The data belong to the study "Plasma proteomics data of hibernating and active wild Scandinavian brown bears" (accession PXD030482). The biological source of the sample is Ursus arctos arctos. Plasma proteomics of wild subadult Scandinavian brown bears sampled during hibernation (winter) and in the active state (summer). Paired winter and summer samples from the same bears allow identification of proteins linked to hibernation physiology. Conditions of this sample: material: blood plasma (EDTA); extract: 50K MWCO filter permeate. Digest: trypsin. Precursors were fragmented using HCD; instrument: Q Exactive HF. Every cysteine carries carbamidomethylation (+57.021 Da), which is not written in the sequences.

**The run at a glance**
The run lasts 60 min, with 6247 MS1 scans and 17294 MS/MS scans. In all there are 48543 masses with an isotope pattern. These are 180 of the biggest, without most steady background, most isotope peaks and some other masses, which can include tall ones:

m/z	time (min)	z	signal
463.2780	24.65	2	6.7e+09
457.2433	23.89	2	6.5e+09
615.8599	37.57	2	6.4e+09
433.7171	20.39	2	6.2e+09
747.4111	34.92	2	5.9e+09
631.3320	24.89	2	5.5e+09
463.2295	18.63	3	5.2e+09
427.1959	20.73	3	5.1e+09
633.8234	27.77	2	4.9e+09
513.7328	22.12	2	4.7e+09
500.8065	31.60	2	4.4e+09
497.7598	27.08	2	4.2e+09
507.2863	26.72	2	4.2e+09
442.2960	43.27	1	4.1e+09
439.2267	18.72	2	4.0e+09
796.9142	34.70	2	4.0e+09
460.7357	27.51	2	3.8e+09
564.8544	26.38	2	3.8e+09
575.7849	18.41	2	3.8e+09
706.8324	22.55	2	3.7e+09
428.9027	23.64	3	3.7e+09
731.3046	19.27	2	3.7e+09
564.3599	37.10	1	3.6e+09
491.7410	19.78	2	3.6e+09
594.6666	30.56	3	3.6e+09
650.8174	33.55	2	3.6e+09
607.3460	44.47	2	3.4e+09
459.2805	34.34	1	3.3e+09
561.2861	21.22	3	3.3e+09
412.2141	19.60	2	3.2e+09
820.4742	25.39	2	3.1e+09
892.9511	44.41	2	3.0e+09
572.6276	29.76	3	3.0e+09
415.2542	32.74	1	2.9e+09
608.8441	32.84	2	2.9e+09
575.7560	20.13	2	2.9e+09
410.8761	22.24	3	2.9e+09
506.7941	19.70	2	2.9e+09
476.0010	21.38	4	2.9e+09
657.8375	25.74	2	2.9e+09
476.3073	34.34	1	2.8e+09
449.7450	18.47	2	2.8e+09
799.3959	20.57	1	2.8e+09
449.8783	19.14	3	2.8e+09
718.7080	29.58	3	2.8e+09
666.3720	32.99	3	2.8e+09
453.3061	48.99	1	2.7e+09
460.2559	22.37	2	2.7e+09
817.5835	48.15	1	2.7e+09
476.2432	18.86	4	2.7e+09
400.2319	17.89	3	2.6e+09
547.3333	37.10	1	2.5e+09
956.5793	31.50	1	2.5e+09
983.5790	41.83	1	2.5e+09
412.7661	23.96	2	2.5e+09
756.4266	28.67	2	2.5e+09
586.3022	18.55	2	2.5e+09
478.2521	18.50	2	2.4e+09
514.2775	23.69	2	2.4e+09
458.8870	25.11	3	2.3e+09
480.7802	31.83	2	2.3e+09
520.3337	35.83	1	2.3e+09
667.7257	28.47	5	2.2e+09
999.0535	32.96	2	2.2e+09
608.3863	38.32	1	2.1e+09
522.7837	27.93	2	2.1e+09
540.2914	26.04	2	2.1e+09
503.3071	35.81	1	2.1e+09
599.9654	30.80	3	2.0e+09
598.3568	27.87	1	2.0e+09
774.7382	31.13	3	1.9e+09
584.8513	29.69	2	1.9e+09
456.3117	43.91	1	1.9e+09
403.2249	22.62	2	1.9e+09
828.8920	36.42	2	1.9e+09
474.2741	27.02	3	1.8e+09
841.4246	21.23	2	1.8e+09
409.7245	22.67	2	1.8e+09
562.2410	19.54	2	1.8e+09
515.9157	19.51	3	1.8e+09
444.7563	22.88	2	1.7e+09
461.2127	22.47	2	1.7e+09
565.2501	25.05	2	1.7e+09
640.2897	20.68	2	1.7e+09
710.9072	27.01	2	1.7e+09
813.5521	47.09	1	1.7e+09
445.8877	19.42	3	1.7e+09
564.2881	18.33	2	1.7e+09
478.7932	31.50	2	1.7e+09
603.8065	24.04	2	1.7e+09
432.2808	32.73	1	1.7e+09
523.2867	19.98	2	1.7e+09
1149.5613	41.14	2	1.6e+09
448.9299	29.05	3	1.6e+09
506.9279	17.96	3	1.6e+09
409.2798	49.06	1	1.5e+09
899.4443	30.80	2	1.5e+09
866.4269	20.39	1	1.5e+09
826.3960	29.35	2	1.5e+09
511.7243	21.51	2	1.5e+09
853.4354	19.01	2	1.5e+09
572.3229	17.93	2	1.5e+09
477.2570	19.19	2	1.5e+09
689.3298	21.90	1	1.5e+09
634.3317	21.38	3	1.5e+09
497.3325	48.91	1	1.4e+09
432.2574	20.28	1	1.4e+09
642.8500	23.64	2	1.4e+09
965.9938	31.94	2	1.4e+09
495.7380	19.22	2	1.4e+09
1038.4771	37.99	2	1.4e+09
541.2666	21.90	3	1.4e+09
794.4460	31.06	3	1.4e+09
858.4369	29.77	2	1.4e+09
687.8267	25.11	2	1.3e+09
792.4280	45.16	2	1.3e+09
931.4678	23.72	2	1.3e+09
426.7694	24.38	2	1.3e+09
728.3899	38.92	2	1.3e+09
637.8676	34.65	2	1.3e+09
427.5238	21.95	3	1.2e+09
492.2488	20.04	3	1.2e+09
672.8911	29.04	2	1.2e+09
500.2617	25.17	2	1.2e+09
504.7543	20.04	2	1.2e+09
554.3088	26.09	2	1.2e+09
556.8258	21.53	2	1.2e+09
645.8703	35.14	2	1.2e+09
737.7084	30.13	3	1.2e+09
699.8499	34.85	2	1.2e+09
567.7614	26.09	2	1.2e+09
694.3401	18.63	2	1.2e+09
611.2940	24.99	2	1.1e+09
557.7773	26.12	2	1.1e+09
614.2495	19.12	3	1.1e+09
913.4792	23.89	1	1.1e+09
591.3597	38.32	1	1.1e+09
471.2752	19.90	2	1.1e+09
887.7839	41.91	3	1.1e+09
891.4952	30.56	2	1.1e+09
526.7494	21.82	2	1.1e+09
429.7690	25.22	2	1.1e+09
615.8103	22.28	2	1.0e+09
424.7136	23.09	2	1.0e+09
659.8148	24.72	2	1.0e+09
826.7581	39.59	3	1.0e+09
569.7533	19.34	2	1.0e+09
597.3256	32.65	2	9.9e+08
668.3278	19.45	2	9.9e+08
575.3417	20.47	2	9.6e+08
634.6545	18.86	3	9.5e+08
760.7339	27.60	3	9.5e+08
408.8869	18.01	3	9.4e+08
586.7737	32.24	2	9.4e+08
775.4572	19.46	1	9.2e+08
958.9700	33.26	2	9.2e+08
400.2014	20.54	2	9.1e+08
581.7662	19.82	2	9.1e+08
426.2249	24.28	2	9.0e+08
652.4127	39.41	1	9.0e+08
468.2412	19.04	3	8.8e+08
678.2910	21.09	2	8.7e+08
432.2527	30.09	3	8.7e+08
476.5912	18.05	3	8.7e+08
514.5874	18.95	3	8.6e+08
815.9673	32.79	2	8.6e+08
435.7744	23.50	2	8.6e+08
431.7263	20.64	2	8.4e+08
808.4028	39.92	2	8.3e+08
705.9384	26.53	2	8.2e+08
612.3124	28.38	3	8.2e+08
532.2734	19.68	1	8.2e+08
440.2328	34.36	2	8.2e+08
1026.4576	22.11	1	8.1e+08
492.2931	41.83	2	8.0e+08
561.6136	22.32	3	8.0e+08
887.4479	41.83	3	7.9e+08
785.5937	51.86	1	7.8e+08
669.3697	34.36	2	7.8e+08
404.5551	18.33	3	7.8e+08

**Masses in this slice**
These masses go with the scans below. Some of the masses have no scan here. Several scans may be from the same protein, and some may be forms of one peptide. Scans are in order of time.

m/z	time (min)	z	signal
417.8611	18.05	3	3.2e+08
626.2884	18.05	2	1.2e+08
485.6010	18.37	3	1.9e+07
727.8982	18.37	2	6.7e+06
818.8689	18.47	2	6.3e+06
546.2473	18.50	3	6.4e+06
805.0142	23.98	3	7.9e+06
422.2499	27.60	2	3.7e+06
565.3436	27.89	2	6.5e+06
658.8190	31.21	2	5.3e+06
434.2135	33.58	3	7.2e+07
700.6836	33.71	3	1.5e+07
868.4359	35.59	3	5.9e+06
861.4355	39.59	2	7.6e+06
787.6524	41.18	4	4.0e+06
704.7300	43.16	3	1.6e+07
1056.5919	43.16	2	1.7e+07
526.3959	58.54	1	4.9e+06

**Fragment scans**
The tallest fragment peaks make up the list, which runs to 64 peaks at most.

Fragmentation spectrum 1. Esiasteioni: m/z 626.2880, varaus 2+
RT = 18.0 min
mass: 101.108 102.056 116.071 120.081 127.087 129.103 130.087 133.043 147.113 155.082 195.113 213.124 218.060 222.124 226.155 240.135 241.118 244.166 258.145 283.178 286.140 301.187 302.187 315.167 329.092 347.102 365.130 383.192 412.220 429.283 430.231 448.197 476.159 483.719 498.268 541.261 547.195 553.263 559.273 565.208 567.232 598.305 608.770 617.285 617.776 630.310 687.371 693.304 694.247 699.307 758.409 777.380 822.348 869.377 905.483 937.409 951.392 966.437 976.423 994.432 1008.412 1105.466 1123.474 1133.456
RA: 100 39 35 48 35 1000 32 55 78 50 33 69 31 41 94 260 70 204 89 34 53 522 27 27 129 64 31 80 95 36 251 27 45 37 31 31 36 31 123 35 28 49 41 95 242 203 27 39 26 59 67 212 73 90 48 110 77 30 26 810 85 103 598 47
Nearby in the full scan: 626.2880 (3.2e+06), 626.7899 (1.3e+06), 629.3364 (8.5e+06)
Best candidate: KEGCFAEEGPK
Estimated probability: 99%
Fragment ions:
147.113,y1
244.166,y2
301.187,y3
430.231,y4
559.273,y5
630.310,y6
777.380,y7
937.409,y8
994.432,y9
1123.474,y10
258.145,b2
315.167,b3
693.304,b6
822.348,b7
951.392,b8
1008.412,b9
1105.466,b10
129.103,y1-H2O
130.087,y1-NH3
226.155,y2-H2O
283.178,y3-H2O
412.220,y4-H2O
541.261,y5-H2O
976.423,y9-H2O
240.135,b2-H2O
241.118,b2-NH3
101.108,a1
617.285,parent-H2O++
617.776,parent-NH3++
127.087,int(GP-CO)
155.082,int(GP)
218.060,int(GC)
329.092,int(EGC-H2O)
347.102,int(EGC)
365.130,int(GCF)
102.056,imm E
120.081,imm F
133.043,imm C(cam)

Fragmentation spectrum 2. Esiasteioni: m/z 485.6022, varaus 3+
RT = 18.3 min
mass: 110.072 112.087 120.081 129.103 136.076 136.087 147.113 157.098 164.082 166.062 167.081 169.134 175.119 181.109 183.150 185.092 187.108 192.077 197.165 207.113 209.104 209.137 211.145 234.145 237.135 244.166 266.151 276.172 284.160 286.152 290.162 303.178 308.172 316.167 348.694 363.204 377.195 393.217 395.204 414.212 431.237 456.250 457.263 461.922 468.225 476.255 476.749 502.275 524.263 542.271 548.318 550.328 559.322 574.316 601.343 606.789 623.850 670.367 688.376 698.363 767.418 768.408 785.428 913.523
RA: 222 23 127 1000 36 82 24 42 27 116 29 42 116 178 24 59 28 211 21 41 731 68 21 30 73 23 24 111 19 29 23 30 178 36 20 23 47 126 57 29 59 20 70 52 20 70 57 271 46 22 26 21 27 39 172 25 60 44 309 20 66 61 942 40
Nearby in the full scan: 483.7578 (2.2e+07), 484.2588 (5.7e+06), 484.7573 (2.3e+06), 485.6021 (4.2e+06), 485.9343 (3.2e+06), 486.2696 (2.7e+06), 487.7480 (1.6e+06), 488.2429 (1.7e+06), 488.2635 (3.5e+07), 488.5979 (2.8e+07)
Best candidate: AHVSFKPSVAQQR
Estimated probability: 99%
Fragment ions:
175.119,y1
303.178,y2
431.237,y3
502.275,y4
601.343,y5
688.376,y6
785.428,y7
393.217,y7++
913.523,y8
457.263,y8++
574.316,y10++
623.850,y11++
461.922,y12+++
209.104,b2
308.172,b3
395.204,b4
542.271,b5
670.367,b6
767.418,b7
286.152,y2-NH3
414.212,y3-NH3
768.408,y7-NH3
290.162,b3-H2O
377.195,b4-H2O
524.263,b5-H2O
181.109,a2
157.098,int(PS-CO)
167.081,int(PS-H2O)
185.092,int(PS)
187.108,int(VS)
237.135,int(HV)
266.151,int(PSV-H2O)
276.172,int(FK)
284.160,int(PSV)
363.204,int(SFK)
110.072,imm H
112.087,imm R-NH3
120.081,imm F

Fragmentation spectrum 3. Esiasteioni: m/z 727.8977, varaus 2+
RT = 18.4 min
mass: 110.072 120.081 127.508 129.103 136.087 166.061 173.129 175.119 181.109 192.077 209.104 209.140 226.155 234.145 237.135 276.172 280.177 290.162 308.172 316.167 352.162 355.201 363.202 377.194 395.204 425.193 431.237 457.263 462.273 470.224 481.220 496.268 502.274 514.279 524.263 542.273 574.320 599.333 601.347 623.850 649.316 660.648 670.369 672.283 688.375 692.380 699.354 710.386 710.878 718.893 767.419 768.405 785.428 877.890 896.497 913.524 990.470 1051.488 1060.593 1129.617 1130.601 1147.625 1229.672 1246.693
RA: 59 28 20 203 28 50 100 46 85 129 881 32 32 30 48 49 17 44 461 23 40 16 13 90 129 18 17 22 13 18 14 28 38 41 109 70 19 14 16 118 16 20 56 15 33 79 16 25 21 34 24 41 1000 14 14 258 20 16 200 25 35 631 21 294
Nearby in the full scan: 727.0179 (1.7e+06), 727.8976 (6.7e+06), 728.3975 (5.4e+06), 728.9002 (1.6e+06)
Same neutral mass as scan 2, in a different charge state and at about the same time. Shared peaks include scan 2's y4, y5, y6, y7, y8, y8++, y10++ and y11++.
Best candidate: AHVSFKPSVAQQR
Estimated probability: 99%
Fragment ions:
175.119,y1
431.237,y3
502.274,y4
601.347,y5
688.375,y6
785.428,y7
913.524,y8
457.263,y8++
1060.593,y9
1147.625,y10
574.320,y10++
1246.693,y11
623.850,y11++
692.380,y12++
209.104,b2
308.172,b3
395.204,b4
542.273,b5
670.369,b6
767.419,b7
768.405,y7-NH3
896.497,y8-NH3
1129.617,y10-H2O
1130.601,y10-NH3
1229.672,y11-NH3
290.162,b3-H2O
377.194,b4-H2O
524.263,b5-H2O
181.109,a2
280.177,a3
514.279,a5
718.893,parent-H2O++
209.140,int(HV-CO)
226.155,int(KP)
237.135,int(HV)
276.172,int(FK)
355.201,int(PSVA)
363.202,int(SFK)
462.273,int(VSFK)
110.072,imm H
120.081,imm F

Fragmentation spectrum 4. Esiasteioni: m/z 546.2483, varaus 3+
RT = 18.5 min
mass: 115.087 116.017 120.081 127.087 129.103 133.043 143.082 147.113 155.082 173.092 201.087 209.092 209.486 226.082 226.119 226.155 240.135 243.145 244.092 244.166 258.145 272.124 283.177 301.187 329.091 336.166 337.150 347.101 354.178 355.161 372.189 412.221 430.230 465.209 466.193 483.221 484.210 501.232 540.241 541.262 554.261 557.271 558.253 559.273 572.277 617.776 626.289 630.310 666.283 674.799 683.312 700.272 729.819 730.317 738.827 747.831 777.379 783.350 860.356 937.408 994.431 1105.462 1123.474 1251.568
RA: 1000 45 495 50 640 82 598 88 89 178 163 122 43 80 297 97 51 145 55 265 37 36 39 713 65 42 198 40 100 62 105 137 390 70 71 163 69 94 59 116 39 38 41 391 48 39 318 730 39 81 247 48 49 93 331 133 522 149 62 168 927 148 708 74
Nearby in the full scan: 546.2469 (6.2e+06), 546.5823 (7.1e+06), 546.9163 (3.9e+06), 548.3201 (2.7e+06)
Compared with scan 1, this peptide measures about 385.16 Da heavier. Shared peaks include scan 1's y3, y4, y5, y6, y7, y8, y9 and y10.
Best candidate: AAENKEGCFAEEGPK
Estimated probability: 99%
Fragment ions:
147.113,y1
244.166,y2
301.187,y3
430.230,y4
559.273,y5
630.310,y6
777.379,y7
937.408,y8
994.431,y9
1123.474,y10
1251.568,y11
626.289,y11++
683.312,y12++
747.831,y13++
783.350,y14++
143.082,b2
272.124,b3
860.356,b8
129.103,y1-H2O
226.155,y2-H2O
283.177,y3-H2O
412.221,y4-H2O
541.262,y5-H2O
1105.462,y10-H2O
617.776,y11-NH3++
674.799,y12-NH3++
738.827,y13-H2O++
115.087,a2
540.241,parent-H2O+++
127.087,int(GP-CO)
155.082,int(GP)
173.092,int(AE-CO)
201.087,int(AE)
226.082,int(EN-H2O)
240.135,int(KE-H2O)
243.145,int(NK)
244.092,int(EN)
258.145,int(KE)
329.091,int(EGC-H2O)
347.101,int(EGC)
354.178,int(ENK-H2O)
372.189,int(ENK)
501.232,int(ENKE)
120.081,imm F
133.043,imm C(cam)

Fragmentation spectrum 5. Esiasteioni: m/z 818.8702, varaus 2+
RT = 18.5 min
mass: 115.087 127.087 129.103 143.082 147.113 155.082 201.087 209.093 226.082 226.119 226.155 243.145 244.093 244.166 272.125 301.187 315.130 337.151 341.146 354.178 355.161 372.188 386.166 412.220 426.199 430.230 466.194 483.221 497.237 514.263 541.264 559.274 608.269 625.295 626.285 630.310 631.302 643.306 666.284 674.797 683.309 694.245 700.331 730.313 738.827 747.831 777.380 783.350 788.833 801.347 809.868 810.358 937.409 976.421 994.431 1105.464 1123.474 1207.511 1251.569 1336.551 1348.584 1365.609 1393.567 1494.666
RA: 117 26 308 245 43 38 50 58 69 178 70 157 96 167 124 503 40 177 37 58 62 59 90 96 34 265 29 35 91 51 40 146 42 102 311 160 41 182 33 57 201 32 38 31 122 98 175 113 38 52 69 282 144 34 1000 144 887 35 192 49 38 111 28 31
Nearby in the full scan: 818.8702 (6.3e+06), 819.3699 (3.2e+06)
The same neutral mass as scan 4, at another charge and at about the same time. The peaks in common include scan 4's y8, y9, y10, y11, y11++, y12++, y13++ and y14++.
Best candidate: AAENKEGCFAEEGPK
Estimated probability: 99%
Fragment ions:
147.113,y1
244.166,y2
301.187,y3
430.230,y4
559.274,y5
630.310,y6
777.380,y7
937.409,y8
994.431,y9
1123.474,y10
1251.569,y11
626.285,y11++
1365.609,y12
683.309,y12++
1494.666,y13
747.831,y13++
783.350,y14++
143.082,b2
272.125,b3
386.166,b4
514.263,b5
643.306,b6
700.331,b7
1207.511,b11
1336.551,b12
1393.567,b13
129.103,y1-H2O
226.155,y2-H2O
412.220,y4-H2O
541.264,y5-H2O
976.421,y9-H2O
1105.464,y10-H2O
1348.584,y12-NH3
674.797,y12-NH3++
738.827,y13-H2O++
497.237,b5-NH3
625.295,b6-H2O
115.087,a2
809.868,parent-H2O++
810.358,parent-NH3++
127.087,int(GP-CO)
155.082,int(GP)
201.087,int(AE)
226.082,int(EN-H2O)
243.145,int(NK)
244.093,int(EN)
315.130,int(AEN)
354.178,int(ENK-H2O)
372.188,int(ENK)

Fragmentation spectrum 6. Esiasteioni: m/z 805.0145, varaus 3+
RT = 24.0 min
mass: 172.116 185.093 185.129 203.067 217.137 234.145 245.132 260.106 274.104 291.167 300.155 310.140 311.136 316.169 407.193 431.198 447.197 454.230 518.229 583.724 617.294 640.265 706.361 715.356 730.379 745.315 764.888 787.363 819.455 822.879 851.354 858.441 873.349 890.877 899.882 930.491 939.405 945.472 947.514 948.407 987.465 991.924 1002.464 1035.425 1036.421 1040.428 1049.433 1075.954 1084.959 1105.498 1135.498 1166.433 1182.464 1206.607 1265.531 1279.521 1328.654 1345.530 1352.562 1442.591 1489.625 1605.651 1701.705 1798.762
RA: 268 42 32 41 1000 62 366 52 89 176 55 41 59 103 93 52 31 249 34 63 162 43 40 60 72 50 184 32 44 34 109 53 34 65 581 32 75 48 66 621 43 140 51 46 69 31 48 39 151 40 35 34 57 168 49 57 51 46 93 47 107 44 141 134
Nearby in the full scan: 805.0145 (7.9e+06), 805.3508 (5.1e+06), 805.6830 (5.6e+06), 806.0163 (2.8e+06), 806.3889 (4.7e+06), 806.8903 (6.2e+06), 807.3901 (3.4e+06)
Best candidate: MLADSPPPDHSCCSGALYYGSK
Estimated probability: 99%
Fragment ions:
234.145,y2
291.167,y3
454.230,y4
617.294,y5
730.379,y6
858.441,y8
945.472,y9
1105.498,y10
1265.531,y11
1352.562,y12
1489.625,y13
745.315,y13++
1701.705,y15
851.354,y15++
1798.762,y16
899.882,y16++
948.407,y17++
991.924,y18++
1049.433,y19++
1084.959,y20++
245.132,b2
316.169,b3
431.198,b4
518.229,b5
890.877,y16-H2O++
939.405,y17-H2O++
1040.428,y19-H2O++
1075.954,y20-H2O++
217.137,a2
185.093,int(SP)
185.129,int(LA)
203.067,int(DS)
274.104,int(ADS)
300.155,int(LAD)
310.140,int(PPD)
407.193,int(PPPD)
447.197,int(PPDH)

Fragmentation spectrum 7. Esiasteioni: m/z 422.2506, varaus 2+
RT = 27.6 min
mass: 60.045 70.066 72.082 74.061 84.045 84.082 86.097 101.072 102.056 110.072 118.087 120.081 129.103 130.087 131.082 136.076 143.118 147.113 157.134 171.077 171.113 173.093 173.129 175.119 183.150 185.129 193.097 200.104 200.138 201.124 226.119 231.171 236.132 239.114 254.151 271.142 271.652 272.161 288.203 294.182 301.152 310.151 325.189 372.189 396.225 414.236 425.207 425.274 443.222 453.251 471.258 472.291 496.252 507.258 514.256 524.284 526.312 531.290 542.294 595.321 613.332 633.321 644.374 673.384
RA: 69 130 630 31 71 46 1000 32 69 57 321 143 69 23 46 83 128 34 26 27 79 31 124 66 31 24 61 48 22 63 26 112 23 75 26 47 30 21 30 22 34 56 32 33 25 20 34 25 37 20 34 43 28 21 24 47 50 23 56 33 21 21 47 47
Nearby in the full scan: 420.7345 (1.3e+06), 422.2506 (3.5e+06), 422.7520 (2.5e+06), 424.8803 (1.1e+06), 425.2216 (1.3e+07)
Best candidate: VATAQAALV
Estimated probability: 99%
Fragment ions:
118.087,y1
231.171,y2
673.384,y7
171.113,b2
272.161,b3
471.258,b5
542.294,b6
613.332,b7
254.151,b3-H2O
325.189,b4-H2O
453.251,b5-H2O
524.284,b6-H2O
595.321,b7-H2O
143.118,a2
157.134,int(AL-CO)
173.093,int(AT)
185.129,int(AL)
200.104,int(AQ)
271.142,int(AQA)
301.152,int(TAQ)
372.189,int(ATAQ)
72.082,imm V
74.061,imm T
84.045,imm Q-NH3
86.097,imm L/I
101.072,imm Q

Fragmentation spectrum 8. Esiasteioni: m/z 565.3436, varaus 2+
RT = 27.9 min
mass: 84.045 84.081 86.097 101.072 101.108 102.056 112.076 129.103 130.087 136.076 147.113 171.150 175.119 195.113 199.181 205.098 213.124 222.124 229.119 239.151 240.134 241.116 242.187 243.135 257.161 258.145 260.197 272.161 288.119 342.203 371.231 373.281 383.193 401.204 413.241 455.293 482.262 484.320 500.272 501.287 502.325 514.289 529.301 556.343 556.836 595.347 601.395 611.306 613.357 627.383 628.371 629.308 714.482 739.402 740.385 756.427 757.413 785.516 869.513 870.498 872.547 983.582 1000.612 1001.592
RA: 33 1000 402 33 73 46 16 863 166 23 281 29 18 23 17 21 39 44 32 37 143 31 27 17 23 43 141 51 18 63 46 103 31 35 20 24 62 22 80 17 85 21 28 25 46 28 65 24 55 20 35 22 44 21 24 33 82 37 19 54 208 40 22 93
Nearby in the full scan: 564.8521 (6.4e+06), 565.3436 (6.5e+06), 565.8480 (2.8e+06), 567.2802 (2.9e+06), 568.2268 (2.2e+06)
Best candidate: KQ[+0.9840]SALVELLK
Estimated probability: 99%
Fragment ions:
147.113,y1
260.197,y2
373.281,y3
502.325,y4
601.395,y5
714.482,y6
785.516,y7
872.547,y8
1001.592,y9
258.145,b2
529.301,b5
628.371,b6
757.413,b7
870.498,b8
983.582,b9
129.103,y1-H2O
130.087,y1-NH3
242.187,y2-H2O
484.320,y4-H2O
240.134,b2-H2O
241.116,b2-NH3
739.402,b7-H2O
740.385,b7-NH3
101.108,a1
556.343,parent-H2O++
556.836,parent-NH3++
229.119,int(VE)
243.135,int(EL)
272.161,int(SAL)
288.119,int(Q[+0.9840]SA)
342.203,int(LVE)
371.231,int(SALV)
401.204,int(Q[+0.9840]SAL)
413.241,int(ALVE)
84.045,imm E-H2O
84.081,imm K-NH3
86.097,imm L/I
102.056,imm E

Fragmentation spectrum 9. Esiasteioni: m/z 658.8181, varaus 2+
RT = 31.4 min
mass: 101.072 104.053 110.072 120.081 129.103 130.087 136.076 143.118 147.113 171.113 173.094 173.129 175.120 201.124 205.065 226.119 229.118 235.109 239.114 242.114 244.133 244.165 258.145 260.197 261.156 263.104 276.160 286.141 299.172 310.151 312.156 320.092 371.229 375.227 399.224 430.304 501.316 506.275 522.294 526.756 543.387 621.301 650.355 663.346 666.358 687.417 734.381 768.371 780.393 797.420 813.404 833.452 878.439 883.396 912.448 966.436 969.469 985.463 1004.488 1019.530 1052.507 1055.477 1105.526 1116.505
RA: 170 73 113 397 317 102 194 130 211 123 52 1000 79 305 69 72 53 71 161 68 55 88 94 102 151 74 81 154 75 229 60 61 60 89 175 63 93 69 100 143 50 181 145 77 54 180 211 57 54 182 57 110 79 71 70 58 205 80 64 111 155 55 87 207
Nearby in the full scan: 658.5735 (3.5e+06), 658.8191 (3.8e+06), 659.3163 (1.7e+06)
Best candidate: no reliable match

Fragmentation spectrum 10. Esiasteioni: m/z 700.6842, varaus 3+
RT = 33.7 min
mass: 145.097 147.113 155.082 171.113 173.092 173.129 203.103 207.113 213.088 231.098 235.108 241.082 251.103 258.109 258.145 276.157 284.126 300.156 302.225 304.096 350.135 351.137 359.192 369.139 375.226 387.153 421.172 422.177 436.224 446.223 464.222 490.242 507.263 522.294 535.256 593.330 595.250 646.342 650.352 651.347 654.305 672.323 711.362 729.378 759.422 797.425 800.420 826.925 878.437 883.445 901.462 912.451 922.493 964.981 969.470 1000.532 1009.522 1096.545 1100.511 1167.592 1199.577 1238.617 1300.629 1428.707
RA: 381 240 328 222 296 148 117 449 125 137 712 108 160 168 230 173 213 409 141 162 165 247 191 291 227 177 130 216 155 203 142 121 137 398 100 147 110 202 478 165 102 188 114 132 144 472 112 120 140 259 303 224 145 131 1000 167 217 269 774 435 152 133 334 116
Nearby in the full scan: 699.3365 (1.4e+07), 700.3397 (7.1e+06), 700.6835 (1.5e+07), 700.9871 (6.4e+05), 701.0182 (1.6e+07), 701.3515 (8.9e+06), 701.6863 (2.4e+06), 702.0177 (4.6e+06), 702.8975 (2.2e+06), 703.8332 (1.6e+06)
Best candidate: no peptide assigned

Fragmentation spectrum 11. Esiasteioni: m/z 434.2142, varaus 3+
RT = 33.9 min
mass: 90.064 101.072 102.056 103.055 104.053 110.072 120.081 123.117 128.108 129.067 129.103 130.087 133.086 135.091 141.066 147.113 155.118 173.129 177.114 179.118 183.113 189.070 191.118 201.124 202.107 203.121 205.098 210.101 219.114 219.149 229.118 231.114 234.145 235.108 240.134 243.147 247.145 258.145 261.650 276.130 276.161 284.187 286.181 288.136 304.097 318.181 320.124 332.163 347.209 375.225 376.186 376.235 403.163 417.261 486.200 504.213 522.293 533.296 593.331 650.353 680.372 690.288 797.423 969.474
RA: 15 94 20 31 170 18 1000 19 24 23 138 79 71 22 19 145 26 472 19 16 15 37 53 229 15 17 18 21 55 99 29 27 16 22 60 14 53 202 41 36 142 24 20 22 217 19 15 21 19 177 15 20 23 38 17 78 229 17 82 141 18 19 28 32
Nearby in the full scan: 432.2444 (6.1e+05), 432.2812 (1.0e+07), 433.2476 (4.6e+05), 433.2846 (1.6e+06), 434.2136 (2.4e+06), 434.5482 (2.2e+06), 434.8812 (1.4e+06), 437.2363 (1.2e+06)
Best candidate: no peptide assigned

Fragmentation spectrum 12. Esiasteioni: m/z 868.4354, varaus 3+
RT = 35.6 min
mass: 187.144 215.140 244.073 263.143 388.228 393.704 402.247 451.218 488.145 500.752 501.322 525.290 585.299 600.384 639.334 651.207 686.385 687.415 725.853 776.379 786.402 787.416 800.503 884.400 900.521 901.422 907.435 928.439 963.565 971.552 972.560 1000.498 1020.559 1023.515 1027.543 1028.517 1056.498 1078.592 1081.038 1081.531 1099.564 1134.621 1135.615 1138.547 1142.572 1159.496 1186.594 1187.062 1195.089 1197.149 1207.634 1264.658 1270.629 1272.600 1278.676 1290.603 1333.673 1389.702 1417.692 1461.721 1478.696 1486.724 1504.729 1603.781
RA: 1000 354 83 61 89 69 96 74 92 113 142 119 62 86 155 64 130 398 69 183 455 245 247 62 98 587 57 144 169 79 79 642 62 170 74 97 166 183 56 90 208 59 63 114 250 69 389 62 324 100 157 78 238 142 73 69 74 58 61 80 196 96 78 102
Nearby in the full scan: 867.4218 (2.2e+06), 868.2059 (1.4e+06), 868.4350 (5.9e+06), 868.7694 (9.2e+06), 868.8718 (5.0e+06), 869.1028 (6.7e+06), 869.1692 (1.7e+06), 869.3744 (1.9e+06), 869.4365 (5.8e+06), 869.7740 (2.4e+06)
Best candidate: TILDDLRAEDQFSVVDFNHNVR
Estimated probability: 99%
Fragment ions:
388.228,y3
525.290,y4
639.334,y5
786.402,y6
393.704,y6++
901.422,y7
451.218,y7++
1000.498,y8
500.752,y8++
1099.564,y9
1186.594,y10
1333.673,y11
1461.721,y12
1023.515,y17++
1081.038,y18++
1138.547,y19++
1195.089,y20++
215.140,b2
1027.543,b9
1142.572,b10
1270.629,b11
1417.692,b12
1504.729,b13
1603.781,b14
884.400,y7-NH3
1486.724,b13-H2O
187.144,a2
1389.702,a12
1081.531,y18++ 13C

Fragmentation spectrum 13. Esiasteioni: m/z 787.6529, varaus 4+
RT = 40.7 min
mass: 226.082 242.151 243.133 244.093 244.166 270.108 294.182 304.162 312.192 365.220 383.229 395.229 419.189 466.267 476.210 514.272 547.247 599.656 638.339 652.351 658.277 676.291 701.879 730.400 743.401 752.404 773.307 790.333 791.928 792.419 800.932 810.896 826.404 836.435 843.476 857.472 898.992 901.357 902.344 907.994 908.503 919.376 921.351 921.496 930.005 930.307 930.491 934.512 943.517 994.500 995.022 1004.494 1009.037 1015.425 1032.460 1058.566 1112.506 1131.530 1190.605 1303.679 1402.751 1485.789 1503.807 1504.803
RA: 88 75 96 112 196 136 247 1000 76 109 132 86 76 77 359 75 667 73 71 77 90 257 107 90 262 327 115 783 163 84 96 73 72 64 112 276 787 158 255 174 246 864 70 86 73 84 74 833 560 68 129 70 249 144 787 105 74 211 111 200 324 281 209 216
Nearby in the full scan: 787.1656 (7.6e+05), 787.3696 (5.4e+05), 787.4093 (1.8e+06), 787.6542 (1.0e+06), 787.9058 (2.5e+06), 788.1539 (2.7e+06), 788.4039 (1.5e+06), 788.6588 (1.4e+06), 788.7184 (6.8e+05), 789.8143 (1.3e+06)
Best candidate: TILQMSLEHHIVTPLTAMVIENEAGDER
Estimated probability: 99%
Fragment ions:
304.162,y2
419.189,y3
476.210,y4
547.247,y5
676.291,y6
790.333,y7
919.376,y8
1032.460,y9
1131.530,y10
1190.605,b10
1303.679,b11
652.351,b11++
1402.751,b12
701.879,b12++
1503.807,b13
752.404,b13++
800.932,b14++
857.472,b15++
907.994,b16++
943.517,b17++
1009.037,b18++
1058.566,b19++
658.277,y6-H2O
773.307,y7-NH3
901.357,y8-H2O
902.344,y8-NH3
1015.425,y9-NH3
1485.789,b13-H2O
743.401,b13-H2O++
791.928,b14-H2O++
792.419,b14-NH3++
898.992,b16-H2O++
934.512,b17-H2O++
226.082,int(EN-H2O)
242.151,int(LQ)
243.133,int(LE)
244.093,int(EN)
294.182,int(TPL-H2O)
312.192,int(TPL)
383.229,int(PLTA)
514.272,int(PLTAM)
908.503,b16++ 13C
1504.803,b13 13C

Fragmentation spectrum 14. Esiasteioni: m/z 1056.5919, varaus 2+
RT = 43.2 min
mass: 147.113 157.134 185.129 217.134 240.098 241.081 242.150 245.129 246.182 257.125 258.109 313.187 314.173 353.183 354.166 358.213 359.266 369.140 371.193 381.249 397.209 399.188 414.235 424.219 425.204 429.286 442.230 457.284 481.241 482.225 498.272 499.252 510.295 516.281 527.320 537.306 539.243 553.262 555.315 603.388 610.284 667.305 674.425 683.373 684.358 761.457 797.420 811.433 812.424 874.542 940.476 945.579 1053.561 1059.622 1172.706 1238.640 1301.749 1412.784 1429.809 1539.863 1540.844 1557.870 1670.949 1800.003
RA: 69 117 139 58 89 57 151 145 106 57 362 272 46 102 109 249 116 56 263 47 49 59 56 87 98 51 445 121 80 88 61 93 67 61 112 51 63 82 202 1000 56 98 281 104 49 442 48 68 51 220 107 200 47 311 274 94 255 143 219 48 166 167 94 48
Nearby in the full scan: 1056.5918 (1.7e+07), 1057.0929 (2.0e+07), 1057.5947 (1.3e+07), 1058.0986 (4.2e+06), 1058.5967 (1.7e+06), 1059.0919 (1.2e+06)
Best candidate: ALQELQQELNALSAPFLVK
Estimated probability: 99%
Fragment ions:
147.113,y1
246.182,y2
359.266,y3
603.388,y5
674.425,y6
761.457,y7
874.542,y8
945.579,y9
1059.622,y10
1172.706,y11
1301.749,y12
1429.809,y13
1557.870,y14
1670.949,y15
1800.003,y16
185.129,b2
313.187,b3
442.230,b4
555.315,b5
683.373,b6
811.433,b7
940.476,b8
1053.561,b9
1238.640,b11
1412.784,y13-NH3
1539.863,y14-H2O
1540.844,y14-NH3
424.219,b4-H2O
425.204,b4-NH3
537.306,b5-H2O
157.134,a2
414.235,a4
527.320,a5
217.134,int(PF-CO)
240.098,int(QE-H2O)
242.150,int(LQ)
245.129,int(PF)
257.125,int(QQ)
258.109,int(QE)
353.183,int(LQE-H2O)
358.213,int(PFL)
371.193,int(LQE)
457.284,int(PFLV)
499.252,int(QELQ)

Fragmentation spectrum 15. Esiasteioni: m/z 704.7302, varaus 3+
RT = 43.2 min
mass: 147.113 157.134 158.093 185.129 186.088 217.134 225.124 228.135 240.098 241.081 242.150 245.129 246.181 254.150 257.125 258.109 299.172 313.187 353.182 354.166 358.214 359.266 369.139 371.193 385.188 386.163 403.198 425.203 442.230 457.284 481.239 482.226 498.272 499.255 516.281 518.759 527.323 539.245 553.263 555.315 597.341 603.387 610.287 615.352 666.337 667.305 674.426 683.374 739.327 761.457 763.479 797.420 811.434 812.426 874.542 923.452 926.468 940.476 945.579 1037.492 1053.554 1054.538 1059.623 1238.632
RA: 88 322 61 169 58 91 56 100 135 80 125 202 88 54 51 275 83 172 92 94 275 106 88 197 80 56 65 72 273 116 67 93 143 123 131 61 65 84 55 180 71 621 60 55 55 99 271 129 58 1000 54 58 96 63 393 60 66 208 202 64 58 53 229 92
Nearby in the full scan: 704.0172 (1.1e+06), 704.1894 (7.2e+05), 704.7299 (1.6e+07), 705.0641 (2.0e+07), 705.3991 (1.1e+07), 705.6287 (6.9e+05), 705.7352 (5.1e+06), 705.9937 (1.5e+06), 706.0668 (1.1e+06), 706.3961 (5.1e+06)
The same neutral mass as scan 14, in a different charge state and at about the same time. The peaks in common include scan 14's y2, y3, y5, y6, y7, y8, y9 and y10.
Best candidate: ALQELQQELNALSAPFLVK
Estimated probability: 99%
Fragment ions:
147.113,y1
246.181,y2
359.266,y3
603.387,y5
674.426,y6
761.457,y7
874.542,y8
945.579,y9
1059.623,y10
185.129,b2
313.187,b3
442.230,b4
555.315,b5
683.374,b6
811.434,b7
940.476,b8
1053.554,b9
1238.632,b11
425.203,b4-NH3
923.452,b8-NH3
157.134,a2
527.323,a5
158.093,int(NA-CO)
186.088,int(NA)
217.134,int(PF-CO)
228.135,int(LN)
240.098,int(QE-H2O)
242.150,int(LQ)
245.129,int(PF)
257.125,int(QQ)
258.109,int(QE)
299.172,int(LNA)
353.182,int(LQE-H2O)
358.214,int(PFL)
371.193,int(LQE)
403.198,int(SAPF)
457.284,int(PFLV)
499.255,int(QELQ)

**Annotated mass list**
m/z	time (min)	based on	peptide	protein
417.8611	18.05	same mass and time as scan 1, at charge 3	KEGCFAEEGPK	ALB
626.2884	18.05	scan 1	KEGCFAEEGPK	ALB
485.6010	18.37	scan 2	AHVSFKPSVAQQR	ITIH2
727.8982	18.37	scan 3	AHVSFKPSVAQQR	ITIH2
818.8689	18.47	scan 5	AAENKEGCFAEEGPK	ALB
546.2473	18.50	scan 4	AAENKEGCFAEEGPK	ALB
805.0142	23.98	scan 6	MLADSPPPDHSCCSGALYYGSK	ITIH2
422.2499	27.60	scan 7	VATAQAALV	ALB
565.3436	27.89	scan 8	KQ[+0.9840]SALVELLK	ALB
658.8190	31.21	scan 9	unknown	-
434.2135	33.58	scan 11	unknown	-
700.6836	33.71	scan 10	unknown	-
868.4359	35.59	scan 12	TILDDLRAEDQFSVVDFNHNVR	ITIH2
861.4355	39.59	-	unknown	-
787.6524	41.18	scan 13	TILQMSLEHHIVTPLTAMVIENEAGDER	ITIH2
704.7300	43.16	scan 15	ALQELQQELNALSAPFLVK	AHSP
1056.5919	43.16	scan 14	ALQELQQELNALSAPFLVK	AHSP
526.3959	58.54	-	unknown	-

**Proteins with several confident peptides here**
- Scans 1, 4, 5, 7 and 8: 4 peptides of Albumin (ALB, A0A384C9B0, Ursus maritimus). These scans cover residues 549-558, 584-598 and 600-608 of its 608 residues.
- Scans 2, 3, 6, 12 and 13: 4 peptides of Inter-alpha-trypsin inhibitor heavy chain 2 (ITIH2, A0A452R691, Ursus americanus). These scans cover residues 247-259, 335-356 and 611-660 of its 946 residues.